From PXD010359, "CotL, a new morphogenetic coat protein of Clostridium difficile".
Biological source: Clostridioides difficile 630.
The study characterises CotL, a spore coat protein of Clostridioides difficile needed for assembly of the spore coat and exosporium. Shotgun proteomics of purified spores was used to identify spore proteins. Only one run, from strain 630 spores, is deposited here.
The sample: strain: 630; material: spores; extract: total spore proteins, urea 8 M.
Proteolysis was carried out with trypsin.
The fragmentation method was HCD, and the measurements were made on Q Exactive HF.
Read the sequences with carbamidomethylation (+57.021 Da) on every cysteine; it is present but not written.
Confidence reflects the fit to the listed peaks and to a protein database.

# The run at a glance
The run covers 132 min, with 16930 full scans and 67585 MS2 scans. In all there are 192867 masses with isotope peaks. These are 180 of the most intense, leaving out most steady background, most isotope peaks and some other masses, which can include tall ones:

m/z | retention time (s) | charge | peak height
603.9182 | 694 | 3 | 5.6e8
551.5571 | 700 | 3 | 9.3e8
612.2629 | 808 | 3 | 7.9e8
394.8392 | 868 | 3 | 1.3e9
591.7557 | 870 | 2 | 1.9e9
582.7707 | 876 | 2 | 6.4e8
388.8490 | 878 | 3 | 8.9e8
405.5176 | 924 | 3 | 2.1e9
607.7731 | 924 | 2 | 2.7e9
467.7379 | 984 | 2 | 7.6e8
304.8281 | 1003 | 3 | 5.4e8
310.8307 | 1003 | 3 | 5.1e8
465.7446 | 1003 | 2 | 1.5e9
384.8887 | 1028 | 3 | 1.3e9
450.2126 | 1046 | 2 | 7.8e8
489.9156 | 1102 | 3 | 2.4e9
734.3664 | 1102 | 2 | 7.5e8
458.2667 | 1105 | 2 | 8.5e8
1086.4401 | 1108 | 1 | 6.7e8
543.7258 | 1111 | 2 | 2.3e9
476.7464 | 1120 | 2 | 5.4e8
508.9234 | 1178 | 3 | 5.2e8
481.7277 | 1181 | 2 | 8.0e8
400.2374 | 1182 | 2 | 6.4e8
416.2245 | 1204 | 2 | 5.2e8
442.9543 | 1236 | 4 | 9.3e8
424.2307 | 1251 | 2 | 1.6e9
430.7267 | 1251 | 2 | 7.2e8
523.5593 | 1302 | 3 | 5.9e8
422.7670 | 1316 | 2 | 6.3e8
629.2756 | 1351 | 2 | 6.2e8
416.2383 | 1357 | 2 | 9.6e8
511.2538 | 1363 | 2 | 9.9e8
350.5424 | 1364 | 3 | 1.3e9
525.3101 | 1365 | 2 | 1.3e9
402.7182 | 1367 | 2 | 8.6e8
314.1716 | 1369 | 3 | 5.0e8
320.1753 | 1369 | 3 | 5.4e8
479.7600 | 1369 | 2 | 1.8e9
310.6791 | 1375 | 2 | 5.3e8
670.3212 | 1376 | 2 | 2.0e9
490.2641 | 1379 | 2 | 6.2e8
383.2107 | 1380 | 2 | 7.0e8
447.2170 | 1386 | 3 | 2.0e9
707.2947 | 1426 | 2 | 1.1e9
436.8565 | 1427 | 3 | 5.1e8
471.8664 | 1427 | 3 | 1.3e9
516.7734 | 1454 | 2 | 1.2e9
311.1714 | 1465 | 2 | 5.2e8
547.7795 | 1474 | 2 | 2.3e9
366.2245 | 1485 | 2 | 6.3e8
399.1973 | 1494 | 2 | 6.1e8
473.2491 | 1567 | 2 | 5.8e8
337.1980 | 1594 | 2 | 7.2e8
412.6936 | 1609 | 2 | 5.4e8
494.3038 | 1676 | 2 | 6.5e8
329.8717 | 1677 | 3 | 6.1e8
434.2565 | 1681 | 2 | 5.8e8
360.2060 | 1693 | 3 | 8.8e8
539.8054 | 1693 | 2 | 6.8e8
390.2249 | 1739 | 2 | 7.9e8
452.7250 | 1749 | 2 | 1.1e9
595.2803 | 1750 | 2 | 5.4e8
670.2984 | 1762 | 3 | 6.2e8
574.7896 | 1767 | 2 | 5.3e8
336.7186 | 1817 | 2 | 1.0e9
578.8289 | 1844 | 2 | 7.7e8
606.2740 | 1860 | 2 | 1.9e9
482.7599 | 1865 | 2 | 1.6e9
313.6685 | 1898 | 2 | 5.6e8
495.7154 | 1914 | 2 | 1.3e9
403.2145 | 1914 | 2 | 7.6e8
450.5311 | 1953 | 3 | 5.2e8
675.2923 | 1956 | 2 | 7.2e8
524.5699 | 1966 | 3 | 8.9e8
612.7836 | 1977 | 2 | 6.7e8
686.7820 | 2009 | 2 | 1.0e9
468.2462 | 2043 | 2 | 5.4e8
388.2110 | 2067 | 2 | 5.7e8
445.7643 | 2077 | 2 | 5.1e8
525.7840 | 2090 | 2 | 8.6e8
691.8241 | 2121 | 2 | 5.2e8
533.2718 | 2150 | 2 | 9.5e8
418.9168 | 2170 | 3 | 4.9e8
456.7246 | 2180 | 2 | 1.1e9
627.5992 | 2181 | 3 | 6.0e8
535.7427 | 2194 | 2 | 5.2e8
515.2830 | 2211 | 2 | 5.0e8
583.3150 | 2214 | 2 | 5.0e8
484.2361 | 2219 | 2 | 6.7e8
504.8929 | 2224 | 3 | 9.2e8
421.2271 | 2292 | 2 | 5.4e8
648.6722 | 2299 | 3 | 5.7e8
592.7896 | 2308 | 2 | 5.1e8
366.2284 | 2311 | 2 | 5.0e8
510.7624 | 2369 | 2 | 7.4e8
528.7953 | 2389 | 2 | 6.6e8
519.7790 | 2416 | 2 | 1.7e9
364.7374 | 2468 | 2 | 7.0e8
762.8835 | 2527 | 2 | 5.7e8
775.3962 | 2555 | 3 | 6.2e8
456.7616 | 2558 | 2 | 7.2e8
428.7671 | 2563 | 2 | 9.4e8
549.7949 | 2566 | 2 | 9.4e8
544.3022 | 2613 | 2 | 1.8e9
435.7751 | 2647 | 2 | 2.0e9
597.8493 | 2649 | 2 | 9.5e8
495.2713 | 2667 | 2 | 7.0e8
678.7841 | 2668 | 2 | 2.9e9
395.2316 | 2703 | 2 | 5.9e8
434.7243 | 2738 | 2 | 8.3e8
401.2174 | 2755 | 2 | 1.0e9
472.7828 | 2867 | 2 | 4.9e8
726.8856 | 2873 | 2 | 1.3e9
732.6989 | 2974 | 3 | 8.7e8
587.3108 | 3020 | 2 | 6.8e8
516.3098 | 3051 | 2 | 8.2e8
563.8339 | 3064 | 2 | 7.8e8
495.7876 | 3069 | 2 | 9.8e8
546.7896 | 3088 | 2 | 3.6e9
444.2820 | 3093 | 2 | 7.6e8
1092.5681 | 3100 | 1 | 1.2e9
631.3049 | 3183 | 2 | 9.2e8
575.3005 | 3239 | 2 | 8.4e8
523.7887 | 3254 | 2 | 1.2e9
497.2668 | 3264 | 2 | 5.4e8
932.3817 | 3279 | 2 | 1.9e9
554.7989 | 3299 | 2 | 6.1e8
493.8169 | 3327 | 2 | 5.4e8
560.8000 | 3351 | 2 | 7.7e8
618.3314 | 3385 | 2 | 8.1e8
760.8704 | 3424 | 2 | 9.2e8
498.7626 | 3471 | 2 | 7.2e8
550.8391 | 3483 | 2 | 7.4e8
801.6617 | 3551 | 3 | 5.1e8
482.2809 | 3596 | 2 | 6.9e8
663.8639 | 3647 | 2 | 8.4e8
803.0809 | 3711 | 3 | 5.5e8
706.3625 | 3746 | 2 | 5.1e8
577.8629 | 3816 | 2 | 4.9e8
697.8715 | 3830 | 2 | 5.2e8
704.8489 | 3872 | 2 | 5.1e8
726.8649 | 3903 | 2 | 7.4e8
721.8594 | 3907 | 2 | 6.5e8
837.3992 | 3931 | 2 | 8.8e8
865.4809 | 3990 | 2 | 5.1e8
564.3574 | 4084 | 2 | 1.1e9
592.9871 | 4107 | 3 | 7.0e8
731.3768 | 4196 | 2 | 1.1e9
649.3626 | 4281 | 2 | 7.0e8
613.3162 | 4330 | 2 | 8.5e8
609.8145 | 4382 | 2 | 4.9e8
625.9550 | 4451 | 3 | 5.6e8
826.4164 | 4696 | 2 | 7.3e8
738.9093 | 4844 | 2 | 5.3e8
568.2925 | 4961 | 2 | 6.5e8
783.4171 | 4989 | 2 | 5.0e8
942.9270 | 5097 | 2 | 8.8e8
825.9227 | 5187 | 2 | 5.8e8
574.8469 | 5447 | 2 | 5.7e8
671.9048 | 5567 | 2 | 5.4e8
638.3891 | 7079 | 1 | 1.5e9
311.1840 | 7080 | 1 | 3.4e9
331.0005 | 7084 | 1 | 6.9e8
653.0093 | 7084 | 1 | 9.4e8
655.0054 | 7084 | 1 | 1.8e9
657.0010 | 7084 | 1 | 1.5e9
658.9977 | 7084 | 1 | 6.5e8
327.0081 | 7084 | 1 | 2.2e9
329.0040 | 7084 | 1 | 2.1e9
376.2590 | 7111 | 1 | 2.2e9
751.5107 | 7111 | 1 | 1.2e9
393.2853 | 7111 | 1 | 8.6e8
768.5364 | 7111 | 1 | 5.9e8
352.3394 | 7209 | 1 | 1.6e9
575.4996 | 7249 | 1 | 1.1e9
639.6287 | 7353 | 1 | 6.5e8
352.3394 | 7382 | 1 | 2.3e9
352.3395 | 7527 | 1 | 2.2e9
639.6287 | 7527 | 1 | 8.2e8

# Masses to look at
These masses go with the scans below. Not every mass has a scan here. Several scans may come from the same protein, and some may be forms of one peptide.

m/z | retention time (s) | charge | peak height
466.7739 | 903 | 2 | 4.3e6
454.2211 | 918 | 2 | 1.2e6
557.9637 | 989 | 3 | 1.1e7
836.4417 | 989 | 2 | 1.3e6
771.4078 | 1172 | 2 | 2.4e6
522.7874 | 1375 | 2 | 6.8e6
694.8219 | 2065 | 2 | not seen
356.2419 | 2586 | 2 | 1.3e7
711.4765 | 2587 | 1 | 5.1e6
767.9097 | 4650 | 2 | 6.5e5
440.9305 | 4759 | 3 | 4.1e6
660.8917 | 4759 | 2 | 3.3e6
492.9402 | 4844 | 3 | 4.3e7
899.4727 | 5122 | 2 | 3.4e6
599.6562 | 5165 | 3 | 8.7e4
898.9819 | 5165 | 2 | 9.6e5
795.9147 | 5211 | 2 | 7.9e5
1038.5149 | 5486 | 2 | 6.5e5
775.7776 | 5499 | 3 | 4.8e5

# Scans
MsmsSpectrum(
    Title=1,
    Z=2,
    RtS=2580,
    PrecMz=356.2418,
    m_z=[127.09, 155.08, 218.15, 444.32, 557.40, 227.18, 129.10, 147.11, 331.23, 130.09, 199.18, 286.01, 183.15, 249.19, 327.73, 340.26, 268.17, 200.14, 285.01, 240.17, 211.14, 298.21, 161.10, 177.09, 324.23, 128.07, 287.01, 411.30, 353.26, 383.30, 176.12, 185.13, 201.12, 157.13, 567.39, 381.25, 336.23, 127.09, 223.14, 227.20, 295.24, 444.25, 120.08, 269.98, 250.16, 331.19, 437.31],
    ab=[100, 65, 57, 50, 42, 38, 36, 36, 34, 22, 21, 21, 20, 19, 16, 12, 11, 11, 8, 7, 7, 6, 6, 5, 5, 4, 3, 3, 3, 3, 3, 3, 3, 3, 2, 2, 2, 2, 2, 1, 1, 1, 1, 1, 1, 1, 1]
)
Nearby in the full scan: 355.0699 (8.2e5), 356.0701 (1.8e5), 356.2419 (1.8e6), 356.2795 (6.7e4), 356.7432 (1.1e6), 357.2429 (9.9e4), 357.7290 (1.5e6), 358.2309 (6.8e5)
Ranked matches:
  GPILLAK [99%]
Protein: Cell wall binding protein cwp2 (cwp2, Q183M5)
What each peak is:
147.11  y(1)
218.15  y(2)
331.23  y(3)
444.32  y(4)
557.40  y(5)
327.73  y(6)²⁺
155.08  b(2)
268.17  b(3)
381.25  b(4)
129.10  y(1)-H2O
130.09  y(1)-NH3
200.14  y(2)-H2O
201.12  y(2)-NH3
250.16  b(3)-H2O
127.09  a(2)
240.17  a(3)
353.26  a(4)
157.13  int(LA-CO)
183.15  int(PI-CO)
185.13  int(LA)
199.18  int(IL-CO)
211.14  int(PI)
227.18  int(IL)
298.21  int(LLA)
324.23  int(PIL)
340.26  int(ILL)
411.30  int(ILLA)
437.31  int(PILL)

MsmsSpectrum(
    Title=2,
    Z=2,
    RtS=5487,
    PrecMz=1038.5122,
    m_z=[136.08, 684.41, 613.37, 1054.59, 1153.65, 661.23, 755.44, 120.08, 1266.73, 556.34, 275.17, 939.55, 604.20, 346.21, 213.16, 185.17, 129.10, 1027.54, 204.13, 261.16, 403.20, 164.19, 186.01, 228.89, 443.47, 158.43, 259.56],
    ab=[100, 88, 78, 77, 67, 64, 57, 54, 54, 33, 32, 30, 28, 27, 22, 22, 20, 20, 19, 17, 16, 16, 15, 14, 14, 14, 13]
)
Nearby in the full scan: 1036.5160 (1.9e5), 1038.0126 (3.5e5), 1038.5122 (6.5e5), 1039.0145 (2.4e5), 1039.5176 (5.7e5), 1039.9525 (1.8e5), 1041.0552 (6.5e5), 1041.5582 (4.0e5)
Ranked matches:
  DGYGNNGMLVDALAAGPLAAGK with an M+1 precursor [80%]
  DGYGNN(deam)GMLVDALAAGPLAAGK [15%]
Protein: Cell wall binding protein cwp2 (cwp2, Q183M5)
What each peak is, assuming the first:
204.13  y(2)
275.17  y(3)
346.21  y(4)
556.34  y(6)
613.37  y(7)
684.41  y(8)
755.44  y(9)
939.55  y(11)
1054.59  y(12)
1153.65  y(13)
1266.73  y(14)
129.10  y(1)-H2O
604.20  b(6)-NH3
661.23  b(7)-NH3
185.17  int(LV-CO)
213.16  int(LV)
136.08  imm Y

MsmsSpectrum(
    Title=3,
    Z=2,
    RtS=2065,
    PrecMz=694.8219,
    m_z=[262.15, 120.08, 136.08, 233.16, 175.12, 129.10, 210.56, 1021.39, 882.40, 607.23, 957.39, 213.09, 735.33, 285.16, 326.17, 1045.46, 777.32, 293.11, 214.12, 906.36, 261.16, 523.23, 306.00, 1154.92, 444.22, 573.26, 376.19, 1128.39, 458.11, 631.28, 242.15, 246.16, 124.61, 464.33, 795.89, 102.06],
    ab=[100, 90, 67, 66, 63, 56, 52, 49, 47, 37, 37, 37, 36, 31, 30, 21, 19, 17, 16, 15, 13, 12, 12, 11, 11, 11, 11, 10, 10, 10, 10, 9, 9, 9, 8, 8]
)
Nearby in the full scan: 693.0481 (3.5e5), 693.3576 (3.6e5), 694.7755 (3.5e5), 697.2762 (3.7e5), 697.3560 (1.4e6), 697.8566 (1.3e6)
Ranked matches:
  ETLYFKDDDSR [95%]
Protein: Fes-containing cyanobacterial-specific oxidoreductase (CD630_26330, Q182W7)
What each peak is:
175.12  y(1)
262.15  y(2)
607.23  y(5)
735.33  y(6)
882.40  y(7)
1045.46  y(8)
523.23  y(8)²⁺
213.09  b(2)-H2O
326.17  b(3)-H2O
102.06  a(1)
120.08  imm F
136.08  imm Y

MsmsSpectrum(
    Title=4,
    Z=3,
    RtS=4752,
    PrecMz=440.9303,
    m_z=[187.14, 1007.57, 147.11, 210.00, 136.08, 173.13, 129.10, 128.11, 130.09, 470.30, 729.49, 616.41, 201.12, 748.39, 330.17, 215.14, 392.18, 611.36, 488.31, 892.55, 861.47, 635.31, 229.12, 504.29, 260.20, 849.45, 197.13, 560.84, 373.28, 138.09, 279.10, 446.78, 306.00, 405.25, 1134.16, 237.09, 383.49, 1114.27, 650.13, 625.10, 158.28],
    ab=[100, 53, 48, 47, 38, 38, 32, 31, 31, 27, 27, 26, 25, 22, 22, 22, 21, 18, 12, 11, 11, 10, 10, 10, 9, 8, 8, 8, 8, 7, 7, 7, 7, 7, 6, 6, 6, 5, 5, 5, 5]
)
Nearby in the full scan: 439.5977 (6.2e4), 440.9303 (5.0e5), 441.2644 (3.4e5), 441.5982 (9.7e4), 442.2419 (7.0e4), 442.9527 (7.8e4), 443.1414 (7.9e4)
Ranked matches:
  VTLDYIKDIIK [99%]
Protein: Cell wall binding protein cwp2 (cwp2, Q183M5)
What each peak is:
147.11  y(1)
260.20  y(2)
373.28  y(3)
187.14  y(3)²⁺
488.31  y(4)
616.41  y(5)
729.49  y(6)
892.55  y(7)
446.78  y(7)²⁺
1007.57  y(8)
504.29  y(8)²⁺
560.84  y(9)²⁺
611.36  y(10)²⁺
201.12  b(2)
129.10  y(1)-H2O
130.09  y(1)-NH3
470.30  y(4)-H2O
173.13  a(2)
197.13  int(TL-H2O)
215.14  int(TL)
229.12  int(LD)
279.10  int(DY)
330.17  int(TLD)
392.18  int(LDY)
136.08  imm Y

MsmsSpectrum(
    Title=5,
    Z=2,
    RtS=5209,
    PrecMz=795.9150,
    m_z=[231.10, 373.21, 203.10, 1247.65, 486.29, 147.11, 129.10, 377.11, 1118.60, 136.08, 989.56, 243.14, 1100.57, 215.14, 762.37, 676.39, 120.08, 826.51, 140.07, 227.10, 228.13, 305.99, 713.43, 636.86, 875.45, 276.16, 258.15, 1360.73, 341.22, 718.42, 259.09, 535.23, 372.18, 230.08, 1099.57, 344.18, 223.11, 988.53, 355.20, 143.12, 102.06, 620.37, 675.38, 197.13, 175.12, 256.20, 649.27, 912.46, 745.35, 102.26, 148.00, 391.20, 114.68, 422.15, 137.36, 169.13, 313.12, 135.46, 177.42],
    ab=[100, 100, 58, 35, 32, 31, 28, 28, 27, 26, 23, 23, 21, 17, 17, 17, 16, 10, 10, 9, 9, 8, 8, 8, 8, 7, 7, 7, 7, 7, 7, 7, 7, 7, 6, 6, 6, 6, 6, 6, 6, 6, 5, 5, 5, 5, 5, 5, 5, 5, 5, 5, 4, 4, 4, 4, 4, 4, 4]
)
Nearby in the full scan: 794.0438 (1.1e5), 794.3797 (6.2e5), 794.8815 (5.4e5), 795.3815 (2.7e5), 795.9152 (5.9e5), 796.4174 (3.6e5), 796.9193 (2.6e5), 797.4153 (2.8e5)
Ranked matches:
  TEIEEYLNILPEK [99%]
Protein: Fes-containing cyanobacterial-specific oxidoreductase (CD630_26330, Q182W7)
What each peak is:
147.11  y(1)
276.16  y(2)
373.21  y(3)
486.29  y(4)
713.43  y(6)
826.51  y(7)
989.56  y(8)
1118.60  y(9)
1247.65  y(10)
1360.73  y(11)
231.10  b(2)
344.18  b(3)
129.10  y(1)-H2O
258.15  y(2)-H2O
355.20  y(3)-H2O
203.10  a(2)
215.14  int(EI-CO)
227.10  int(PE)
228.13  int(LN)
243.14  int(EI)
259.09  int(EE)
341.22  int(LNI)
391.20  int(YLN)
422.15  int(EEY)
102.06  imm E
136.08  imm Y

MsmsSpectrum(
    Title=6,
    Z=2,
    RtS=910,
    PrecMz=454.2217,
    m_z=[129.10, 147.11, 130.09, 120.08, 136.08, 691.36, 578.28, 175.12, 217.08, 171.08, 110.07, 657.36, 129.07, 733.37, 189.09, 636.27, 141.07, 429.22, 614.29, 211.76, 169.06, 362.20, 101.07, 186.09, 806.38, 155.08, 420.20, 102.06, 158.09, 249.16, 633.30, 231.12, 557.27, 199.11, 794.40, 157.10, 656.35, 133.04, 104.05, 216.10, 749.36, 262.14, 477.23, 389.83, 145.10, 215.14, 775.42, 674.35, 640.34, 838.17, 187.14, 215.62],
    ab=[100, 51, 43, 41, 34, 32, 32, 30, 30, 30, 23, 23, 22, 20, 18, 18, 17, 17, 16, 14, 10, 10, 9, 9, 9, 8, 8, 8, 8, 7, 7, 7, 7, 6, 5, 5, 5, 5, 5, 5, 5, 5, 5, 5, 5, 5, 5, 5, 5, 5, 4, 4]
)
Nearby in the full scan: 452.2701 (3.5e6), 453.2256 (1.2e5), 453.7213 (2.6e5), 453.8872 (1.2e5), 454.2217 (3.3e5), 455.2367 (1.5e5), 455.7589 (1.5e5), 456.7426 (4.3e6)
Ranked matches:
  TDITDSQK [99%]
Protein: Cell wall binding protein cwp2 (cwp2, Q183M5)
What each peak is:
147.11  y(1)
362.20  y(3)
477.23  y(4)
578.28  y(5)
691.36  y(6)
806.38  y(7)
217.08  b(2)
129.10  y(1)-H2O
130.09  y(1)-NH3
189.09  a(2)
101.07  imm Q

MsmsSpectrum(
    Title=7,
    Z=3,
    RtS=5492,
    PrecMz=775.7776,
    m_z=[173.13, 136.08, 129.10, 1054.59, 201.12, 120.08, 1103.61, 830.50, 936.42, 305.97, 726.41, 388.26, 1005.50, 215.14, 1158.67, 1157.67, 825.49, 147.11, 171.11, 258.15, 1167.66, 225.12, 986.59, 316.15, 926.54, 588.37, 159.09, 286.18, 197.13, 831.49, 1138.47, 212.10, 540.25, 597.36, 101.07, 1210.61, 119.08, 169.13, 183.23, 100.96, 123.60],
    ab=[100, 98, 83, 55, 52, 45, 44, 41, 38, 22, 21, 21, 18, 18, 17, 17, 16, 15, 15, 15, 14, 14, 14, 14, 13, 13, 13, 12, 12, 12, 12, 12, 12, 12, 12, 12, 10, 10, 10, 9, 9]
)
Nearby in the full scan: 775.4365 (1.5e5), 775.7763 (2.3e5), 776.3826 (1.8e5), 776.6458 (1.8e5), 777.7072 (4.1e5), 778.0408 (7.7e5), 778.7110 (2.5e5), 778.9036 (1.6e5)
Ranked matches:
  KLNLGAEVTQIGNGVELTVIQK with an M+1 precursor [98%]
Protein: Cell wall binding protein cwp2 (cwp2, Q183M5)
What each peak is:
147.11  y(1)
388.26  y(3)
588.37  y(5)
830.50  y(7)
986.59  y(9)
1157.67  y(11)
597.36  b(6)
726.41  b(7)
825.49  b(8)
926.54  b(9)
1054.59  b(10)
1167.66  b(11)
129.10  y(1)-H2O
258.15  y(2)-NH3
286.18  y(5)-NH3²⁺
101.07  imm Q
1158.67  y(11) iso1

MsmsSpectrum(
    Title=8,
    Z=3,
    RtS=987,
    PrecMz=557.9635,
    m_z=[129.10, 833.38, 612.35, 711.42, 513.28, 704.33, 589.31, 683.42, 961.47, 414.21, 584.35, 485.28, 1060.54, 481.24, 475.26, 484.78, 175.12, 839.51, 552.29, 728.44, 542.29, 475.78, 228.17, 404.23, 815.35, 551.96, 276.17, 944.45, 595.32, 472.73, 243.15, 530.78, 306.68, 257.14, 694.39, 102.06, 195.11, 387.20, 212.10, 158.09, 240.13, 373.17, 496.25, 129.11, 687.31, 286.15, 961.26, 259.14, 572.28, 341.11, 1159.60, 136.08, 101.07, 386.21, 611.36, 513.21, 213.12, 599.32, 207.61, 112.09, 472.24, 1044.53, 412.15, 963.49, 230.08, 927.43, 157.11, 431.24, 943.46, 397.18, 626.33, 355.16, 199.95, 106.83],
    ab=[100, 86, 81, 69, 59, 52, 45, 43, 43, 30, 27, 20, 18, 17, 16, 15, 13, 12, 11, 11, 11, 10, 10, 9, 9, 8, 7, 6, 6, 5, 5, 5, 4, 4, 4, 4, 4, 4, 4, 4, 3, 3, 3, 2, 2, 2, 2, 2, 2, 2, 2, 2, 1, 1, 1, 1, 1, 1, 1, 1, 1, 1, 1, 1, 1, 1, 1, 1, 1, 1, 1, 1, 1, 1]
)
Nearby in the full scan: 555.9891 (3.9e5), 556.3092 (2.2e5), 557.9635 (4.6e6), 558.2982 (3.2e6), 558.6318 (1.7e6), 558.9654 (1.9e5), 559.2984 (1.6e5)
Ranked matches:
  REQVVVKEDNAQTR [99%]
Protein: Large ribosomal subunit protein uL30 (rpmD, Q18CH8)
What each peak is:
175.12  y(1)
276.17  y(2)
404.23  y(3)
475.26  y(4)
589.31  y(5)
704.33  y(6)
833.38  y(7)
961.47  y(8)
481.24  y(8)²⁺
1060.54  y(9)
530.78  y(9)²⁺
1159.60  y(10)
286.15  b(2)
414.21  b(3)
207.61  b(3)²⁺
513.28  b(4)
257.14  b(4)²⁺
612.35  b(5)
306.68  b(5)²⁺
711.42  b(6)
839.51  b(7)
484.78  b(8)²⁺
542.29  b(9)²⁺
599.32  b(10)²⁺
157.11  y(1)-H2O
158.09  y(1)-NH3
259.14  y(2)-NH3
387.20  y(3)-NH3
572.28  y(5)-NH3
687.31  y(6)-NH3
943.46  y(8)-H2O
944.45  y(8)-NH3
472.24  y(8)-H2O²⁺
472.73  y(8)-NH3²⁺
496.25  b(4)-NH3
595.32  b(5)-NH3
694.39  b(6)-NH3
475.78  b(8)-H2O²⁺
129.11  a(1)
386.21  a(3)
485.28  a(4)
584.35  a(5)
683.42  a(6)
551.96  p-H2O³⁺
552.29  p-NH3³⁺
228.17  int(VK)
230.08  int(DN)
355.16  int(KED-H2O)
373.17  int(KED)
101.07  imm Q
102.06  imm E
112.09  imm R-NH3

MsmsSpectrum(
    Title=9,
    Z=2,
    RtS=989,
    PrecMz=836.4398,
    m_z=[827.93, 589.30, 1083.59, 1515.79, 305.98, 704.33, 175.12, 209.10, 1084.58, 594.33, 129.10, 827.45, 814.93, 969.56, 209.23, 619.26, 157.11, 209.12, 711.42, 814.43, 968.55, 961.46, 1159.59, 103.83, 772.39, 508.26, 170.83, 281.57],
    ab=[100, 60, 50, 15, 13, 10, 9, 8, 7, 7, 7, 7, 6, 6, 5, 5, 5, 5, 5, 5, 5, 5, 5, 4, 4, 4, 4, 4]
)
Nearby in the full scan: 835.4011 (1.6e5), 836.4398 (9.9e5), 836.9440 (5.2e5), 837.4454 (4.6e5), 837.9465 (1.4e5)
The same neutral mass as scan 8, at another charge and at about the same time. The peaks in common include that scan's b(6), y(1), y(5), y(6), y(8) and y(10).
Ranked matches:
  REQVVVKEDNAQTR [90%]
Protein: Large ribosomal subunit protein uL30 (rpmD, Q18CH8)
What each peak is:
175.12  y(1)
589.30  y(5)
704.33  y(6)
961.46  y(8)
1159.59  y(10)
1515.79  y(13)
711.42  b(6)
968.55  b(8)
1083.59  b(9)
157.11  y(1)-H2O
594.33  b(5)-H2O
827.93  p-NH3²⁺
969.56  b(8) iso1

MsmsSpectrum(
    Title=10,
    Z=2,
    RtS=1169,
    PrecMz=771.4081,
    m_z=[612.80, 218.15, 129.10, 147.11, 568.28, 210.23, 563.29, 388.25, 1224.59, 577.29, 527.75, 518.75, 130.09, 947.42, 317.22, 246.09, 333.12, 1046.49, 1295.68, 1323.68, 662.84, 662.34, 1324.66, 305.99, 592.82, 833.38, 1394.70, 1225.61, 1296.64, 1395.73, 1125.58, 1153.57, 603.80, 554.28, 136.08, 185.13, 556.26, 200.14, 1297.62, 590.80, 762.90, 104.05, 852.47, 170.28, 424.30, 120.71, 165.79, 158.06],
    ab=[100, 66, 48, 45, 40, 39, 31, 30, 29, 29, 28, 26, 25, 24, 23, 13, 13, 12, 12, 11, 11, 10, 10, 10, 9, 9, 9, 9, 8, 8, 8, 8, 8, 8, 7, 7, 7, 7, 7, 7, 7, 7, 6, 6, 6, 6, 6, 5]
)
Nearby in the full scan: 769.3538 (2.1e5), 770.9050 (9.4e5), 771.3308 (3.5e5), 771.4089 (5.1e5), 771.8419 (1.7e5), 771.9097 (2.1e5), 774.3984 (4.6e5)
Ranked matches:
  LAGDDRHTTSVAVAK with an M+1 precursor [99%]
Protein: Cell wall binding protein cwp2 (cwp2, Q183M5)
What each peak is:
147.11  y(1)
218.15  y(2)
317.22  y(3)
388.25  y(4)
592.82  y(11)²⁺
185.13  b(2)
527.75  b(10)²⁺
1153.57  b(11)
577.29  b(11)²⁺
1224.59  b(12)
612.80  b(12)²⁺
1323.68  b(13)
662.34  b(13)²⁺
1394.70  b(14)
129.10  y(1)-H2O
130.09  y(1)-NH3
200.14  y(2)-H2O
518.75  b(10)-H2O²⁺
568.28  b(11)-H2O²⁺
603.80  b(12)-H2O²⁺
1295.68  a(13)
662.84  b(13)²⁺ iso1

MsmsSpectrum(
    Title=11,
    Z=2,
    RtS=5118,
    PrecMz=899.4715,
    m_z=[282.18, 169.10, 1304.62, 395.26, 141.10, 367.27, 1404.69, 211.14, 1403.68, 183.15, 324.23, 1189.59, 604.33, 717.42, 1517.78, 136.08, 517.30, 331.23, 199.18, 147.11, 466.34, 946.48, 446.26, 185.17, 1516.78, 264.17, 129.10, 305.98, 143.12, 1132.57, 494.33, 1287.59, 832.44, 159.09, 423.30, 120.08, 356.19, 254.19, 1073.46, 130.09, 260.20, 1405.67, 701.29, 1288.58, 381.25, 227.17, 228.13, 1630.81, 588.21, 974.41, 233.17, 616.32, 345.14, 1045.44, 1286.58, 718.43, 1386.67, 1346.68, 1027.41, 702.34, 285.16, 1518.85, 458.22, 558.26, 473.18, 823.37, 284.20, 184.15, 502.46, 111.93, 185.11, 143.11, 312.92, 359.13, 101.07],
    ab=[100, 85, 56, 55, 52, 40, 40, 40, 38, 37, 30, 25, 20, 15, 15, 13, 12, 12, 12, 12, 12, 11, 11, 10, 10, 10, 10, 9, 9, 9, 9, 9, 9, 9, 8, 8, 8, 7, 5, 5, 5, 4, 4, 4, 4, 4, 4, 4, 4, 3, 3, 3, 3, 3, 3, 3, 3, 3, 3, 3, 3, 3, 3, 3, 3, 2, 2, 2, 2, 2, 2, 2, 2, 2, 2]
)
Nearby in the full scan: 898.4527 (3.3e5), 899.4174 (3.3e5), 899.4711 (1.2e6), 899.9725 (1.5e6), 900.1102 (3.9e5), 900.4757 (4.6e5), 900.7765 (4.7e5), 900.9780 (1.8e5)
Ranked matches:
  APIIVN(deam)GWNDLSADAIK [99%]
Protein: Cell wall binding protein cwp2 (cwp2, Q183M5)
What each peak is:
147.11  y(1)
260.20  y(2)
331.23  y(3)
446.26  y(4)
517.30  y(5)
604.33  y(6)
717.42  y(7)
832.44  y(8)
946.48  y(9)
1132.57  y(10)
1189.59  y(11)
1304.62  y(12)
1403.68  y(13)
702.34  y(13)²⁺
1516.78  y(14)
169.10  b(2)
282.18  b(3)
395.26  b(4)
494.33  b(5)
129.10  y(1)-H2O
130.09  y(1)-NH3
1286.58  y(12)-H2O
1287.59  y(12)-NH3
1386.67  y(13)-NH3
264.17  b(3)-H2O
141.10  a(2)
254.19  a(3)
367.27  a(4)
466.34  a(5)
183.15  int(PI-CO)
199.18  int(II-CO)
211.14  int(PI)
227.17  int(II)
324.23  int(PII)
345.14  int(SADA)
359.13  int(N(deam)GW)
423.30  int(PIIV)
473.18  int(N(deam)GWN)
159.09  imm W
1404.69  y(13) iso1
1517.78  y(14) iso1

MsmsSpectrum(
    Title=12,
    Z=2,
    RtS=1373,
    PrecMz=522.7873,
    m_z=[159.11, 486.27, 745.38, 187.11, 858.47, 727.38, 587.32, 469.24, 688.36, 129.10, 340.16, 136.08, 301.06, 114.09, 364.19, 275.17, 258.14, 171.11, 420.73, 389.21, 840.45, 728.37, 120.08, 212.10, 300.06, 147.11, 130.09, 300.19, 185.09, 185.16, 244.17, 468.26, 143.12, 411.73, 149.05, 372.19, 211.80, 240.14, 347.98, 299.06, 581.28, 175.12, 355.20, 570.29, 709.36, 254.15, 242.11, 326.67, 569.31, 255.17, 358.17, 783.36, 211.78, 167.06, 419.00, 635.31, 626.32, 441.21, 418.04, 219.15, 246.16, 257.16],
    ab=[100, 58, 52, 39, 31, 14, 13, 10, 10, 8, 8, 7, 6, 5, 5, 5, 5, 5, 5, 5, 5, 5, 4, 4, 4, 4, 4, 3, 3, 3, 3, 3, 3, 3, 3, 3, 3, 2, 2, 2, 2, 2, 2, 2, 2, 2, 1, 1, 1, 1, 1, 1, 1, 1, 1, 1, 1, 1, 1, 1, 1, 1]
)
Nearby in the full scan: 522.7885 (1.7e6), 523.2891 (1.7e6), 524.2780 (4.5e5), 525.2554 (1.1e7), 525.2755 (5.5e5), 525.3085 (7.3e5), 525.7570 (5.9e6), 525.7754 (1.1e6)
Ranked matches:
  SVIGTTPNQK [99%]
Protein: Large ribosomal subunit protein uL30 (rpmD, Q18CH8)
What each peak is:
147.11  y(1)
275.17  y(2)
389.21  y(3)
486.27  y(4)
587.32  y(5)
688.36  y(6)
745.38  y(7)
858.47  y(8)
187.11  b(2)
300.19  b(3)
129.10  y(1)-H2O
130.09  y(1)-NH3
257.16  y(2)-H2O
258.14  y(2)-NH3
372.19  y(3)-NH3
468.26  y(4)-H2O
469.24  y(4)-NH3
569.31  y(5)-H2O
570.29  y(5)-NH3
727.38  y(7)-H2O
364.19  y(7)-H2O²⁺
840.45  y(8)-H2O
420.73  y(8)-H2O²⁺
159.11  a(2)
143.12  int(IG-CO)
171.11  int(IG)
212.10  int(PN)
340.16  int(PNQ)
441.21  int(TPNQ)

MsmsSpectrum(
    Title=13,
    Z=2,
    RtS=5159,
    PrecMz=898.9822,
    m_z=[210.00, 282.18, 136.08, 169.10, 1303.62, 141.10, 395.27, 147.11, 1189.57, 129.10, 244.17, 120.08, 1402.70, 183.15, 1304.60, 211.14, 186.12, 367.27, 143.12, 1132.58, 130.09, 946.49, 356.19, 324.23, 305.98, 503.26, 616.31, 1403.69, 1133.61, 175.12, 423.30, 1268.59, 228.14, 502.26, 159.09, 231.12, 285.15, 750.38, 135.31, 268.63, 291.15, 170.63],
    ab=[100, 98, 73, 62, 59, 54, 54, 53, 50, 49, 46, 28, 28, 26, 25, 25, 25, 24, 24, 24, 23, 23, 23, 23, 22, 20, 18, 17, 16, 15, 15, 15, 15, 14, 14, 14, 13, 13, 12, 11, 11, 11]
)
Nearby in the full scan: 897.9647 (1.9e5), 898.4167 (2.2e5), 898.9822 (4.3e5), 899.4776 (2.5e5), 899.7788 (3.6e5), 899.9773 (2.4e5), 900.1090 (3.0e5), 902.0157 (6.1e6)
Relative to scan 11, the neutral mass is about 0.98 Da lighter. Recurring here: scan 11's b(2), b(3), b(4), y(1), y(9), y(10) and y(11). Moved by the same mass: that scan's y(12) to 1303.62, y(13) to 1402.70.
Ranked matches:
  APIIVNGWNDLSADAIK [99%]
Protein: Cell wall binding protein cwp2 (cwp2, Q183M5)
What each peak is:
147.11  y(1)
946.49  y(9)
1132.58  y(10)
1189.57  y(11)
1303.62  y(12)
1402.70  y(13)
169.10  b(2)
282.18  b(3)
395.27  b(4)
129.10  y(1)-H2O
130.09  y(1)-NH3
141.10  a(2)
367.27  a(4)
183.15  int(PI-CO)
211.14  int(PI)
324.23  int(PII)
423.30  int(PIIV)
159.09  imm W

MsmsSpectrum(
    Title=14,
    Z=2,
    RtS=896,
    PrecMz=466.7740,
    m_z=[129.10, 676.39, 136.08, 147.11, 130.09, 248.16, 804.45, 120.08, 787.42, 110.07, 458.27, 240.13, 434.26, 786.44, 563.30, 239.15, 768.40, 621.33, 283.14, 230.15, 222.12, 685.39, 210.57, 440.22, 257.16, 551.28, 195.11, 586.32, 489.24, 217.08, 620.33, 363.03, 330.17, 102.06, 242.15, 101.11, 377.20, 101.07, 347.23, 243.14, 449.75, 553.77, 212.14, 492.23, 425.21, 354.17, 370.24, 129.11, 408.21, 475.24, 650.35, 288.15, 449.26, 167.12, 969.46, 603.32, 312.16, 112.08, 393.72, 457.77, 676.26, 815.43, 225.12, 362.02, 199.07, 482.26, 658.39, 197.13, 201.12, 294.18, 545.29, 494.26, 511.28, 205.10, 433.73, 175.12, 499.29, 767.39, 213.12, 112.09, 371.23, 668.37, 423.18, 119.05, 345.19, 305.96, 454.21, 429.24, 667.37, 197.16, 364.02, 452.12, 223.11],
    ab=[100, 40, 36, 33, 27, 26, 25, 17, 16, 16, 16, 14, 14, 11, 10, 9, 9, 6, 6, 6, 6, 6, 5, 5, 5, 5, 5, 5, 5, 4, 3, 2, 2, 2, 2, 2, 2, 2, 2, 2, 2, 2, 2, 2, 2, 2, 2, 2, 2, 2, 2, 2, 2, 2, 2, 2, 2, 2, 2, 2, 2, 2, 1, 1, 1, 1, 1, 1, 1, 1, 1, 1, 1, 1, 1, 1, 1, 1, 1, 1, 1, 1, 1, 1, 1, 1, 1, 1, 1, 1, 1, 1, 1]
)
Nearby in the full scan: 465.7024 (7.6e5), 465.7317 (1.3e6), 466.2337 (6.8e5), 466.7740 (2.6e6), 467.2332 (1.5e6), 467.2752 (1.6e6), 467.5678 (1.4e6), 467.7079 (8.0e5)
Ranked matches:
  KQLESVTK [99%]
Protein: Cell wall binding protein cwp2 (cwp2, Q183M5)
What each peak is:
147.11  y(1)
248.16  y(2)
347.23  y(3)
434.26  y(4)
563.30  y(5)
676.39  y(6)
804.45  y(7)
257.16  b(2)
370.24  b(3)
499.29  b(4)
586.32  b(5)
685.39  b(6)
786.44  b(7)
393.72  b(7)²⁺
129.10  y(1)-H2O
130.09  y(1)-NH3
230.15  y(2)-H2O
545.29  y(5)-H2O
787.42  y(7)-NH3
239.15  b(2)-H2O
240.13  b(2)-NH3
482.26  b(4)-NH3
667.37  b(6)-H2O
668.37  b(6)-NH3
101.11  a(1)
457.77  p-H2O²⁺
458.27  p-NH3²⁺
199.07  int(ES-H2O)
201.12  int(VT)
217.08  int(ES)
225.12  int(LE-H2O)
242.15  int(QL)
243.14  int(LE)
288.15  int(SVT)
312.16  int(LES-H2O)
330.17  int(LES)
429.24  int(LESV)
101.07  imm Q
102.06  imm E

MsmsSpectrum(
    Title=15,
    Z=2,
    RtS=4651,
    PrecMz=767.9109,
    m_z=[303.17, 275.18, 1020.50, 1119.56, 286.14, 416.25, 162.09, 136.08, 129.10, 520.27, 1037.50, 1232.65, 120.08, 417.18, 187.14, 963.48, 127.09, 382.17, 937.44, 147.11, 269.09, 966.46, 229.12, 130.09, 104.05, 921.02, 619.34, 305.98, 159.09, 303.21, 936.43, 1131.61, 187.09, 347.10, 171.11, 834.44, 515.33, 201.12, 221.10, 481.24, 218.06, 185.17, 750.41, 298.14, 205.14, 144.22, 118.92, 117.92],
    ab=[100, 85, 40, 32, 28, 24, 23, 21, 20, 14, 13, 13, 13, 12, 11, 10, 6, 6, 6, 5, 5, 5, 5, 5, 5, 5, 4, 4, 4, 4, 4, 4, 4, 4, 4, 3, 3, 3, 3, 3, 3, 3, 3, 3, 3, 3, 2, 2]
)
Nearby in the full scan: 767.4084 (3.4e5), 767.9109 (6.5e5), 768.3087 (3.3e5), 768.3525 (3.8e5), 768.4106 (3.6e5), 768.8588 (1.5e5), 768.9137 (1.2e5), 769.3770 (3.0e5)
Ranked matches:
  (+26)-IYIVGGESAVSNTAK [80%]
  something unlisted [20%]
Protein: Cell wall binding protein cwp2 (cwp2, Q183M5), if the peptide is right
What each peak is:
147.11  y(1)
520.27  y(5)
619.34  y(6)
963.48  y(10)
1020.50  y(11)
1119.56  y(12)
1232.65  y(13)
303.17  b(2)
416.25  b(3)
515.33  b(4)
129.10  y(1)-H2O
130.09  y(1)-NH3
201.12  y(2)-NH3
275.18  a(2)
171.11  int(AV)
136.08  imm Y

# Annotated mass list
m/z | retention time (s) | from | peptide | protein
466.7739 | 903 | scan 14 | KQLESVTK | cwp2
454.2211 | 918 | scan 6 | TDITDSQK | cwp2
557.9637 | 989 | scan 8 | REQVVVKEDNAQTR | rpmD
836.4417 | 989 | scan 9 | REQVVVKEDNAQTR | rpmD
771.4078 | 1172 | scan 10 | LAGDDRHTTSVAVAK with an M+1 precursor | cwp2
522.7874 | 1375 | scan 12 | SVIGTTPNQK | rpmD
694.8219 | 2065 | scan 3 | ETLYFKDDDSR | Fes-containing cyanobacterial-specific oxidoreductase (Q182W7)
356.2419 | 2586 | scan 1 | GPILLAK | cwp2
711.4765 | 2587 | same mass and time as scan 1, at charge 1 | GPILLAK | cwp2
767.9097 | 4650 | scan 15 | (+26)-IYIVGGESAVSNTAK (uncertain) | cwp2, if the peptide is right
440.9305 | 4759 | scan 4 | VTLDYIKDIIK | cwp2
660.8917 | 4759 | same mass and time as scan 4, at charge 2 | VTLDYIKDIIK | cwp2
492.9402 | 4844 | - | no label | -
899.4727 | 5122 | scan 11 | APIIVN(deam)GWNDLSADAIK | cwp2
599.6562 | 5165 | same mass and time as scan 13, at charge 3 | APIIVNGWNDLSADAIK | cwp2
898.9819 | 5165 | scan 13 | APIIVNGWNDLSADAIK | cwp2
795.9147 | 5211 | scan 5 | TEIEEYLNILPEK | Fes-containing cyanobacterial-specific oxidoreductase (Q182W7)
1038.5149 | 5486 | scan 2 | DGYGNNGMLVDALAAGPLAAGK with an M+1 precursor (uncertain) | cwp2
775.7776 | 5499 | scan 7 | KLNLGAEVTQIGNGVELTVIQK with an M+1 precursor | cwp2

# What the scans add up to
- Scans 1, 2, 4, 6, 7, 10, 11, 13 and 14: 8 peptides of Cell wall binding protein cwp2 (cwp2, Q183M5). These scans cover residues 384-394, 416-423, 428-442, 473-489, 553-589 and 595-616 of its 623 residues. Scan 15 may belong here too.
- Scans 3 and 5: 2 peptides of Fes-containing cyanobacterial-specific oxidoreductase (CD630_26330, Q182W7). These scans cover residues 115-125 and 312-324 of its 445 residues.
- Scans 8, 9 and 12: 2 peptides of Large ribosomal subunit protein uL30 (rpmD, Q18CH8). These scans cover residues 11-20 and 31-44 of its 61 residues.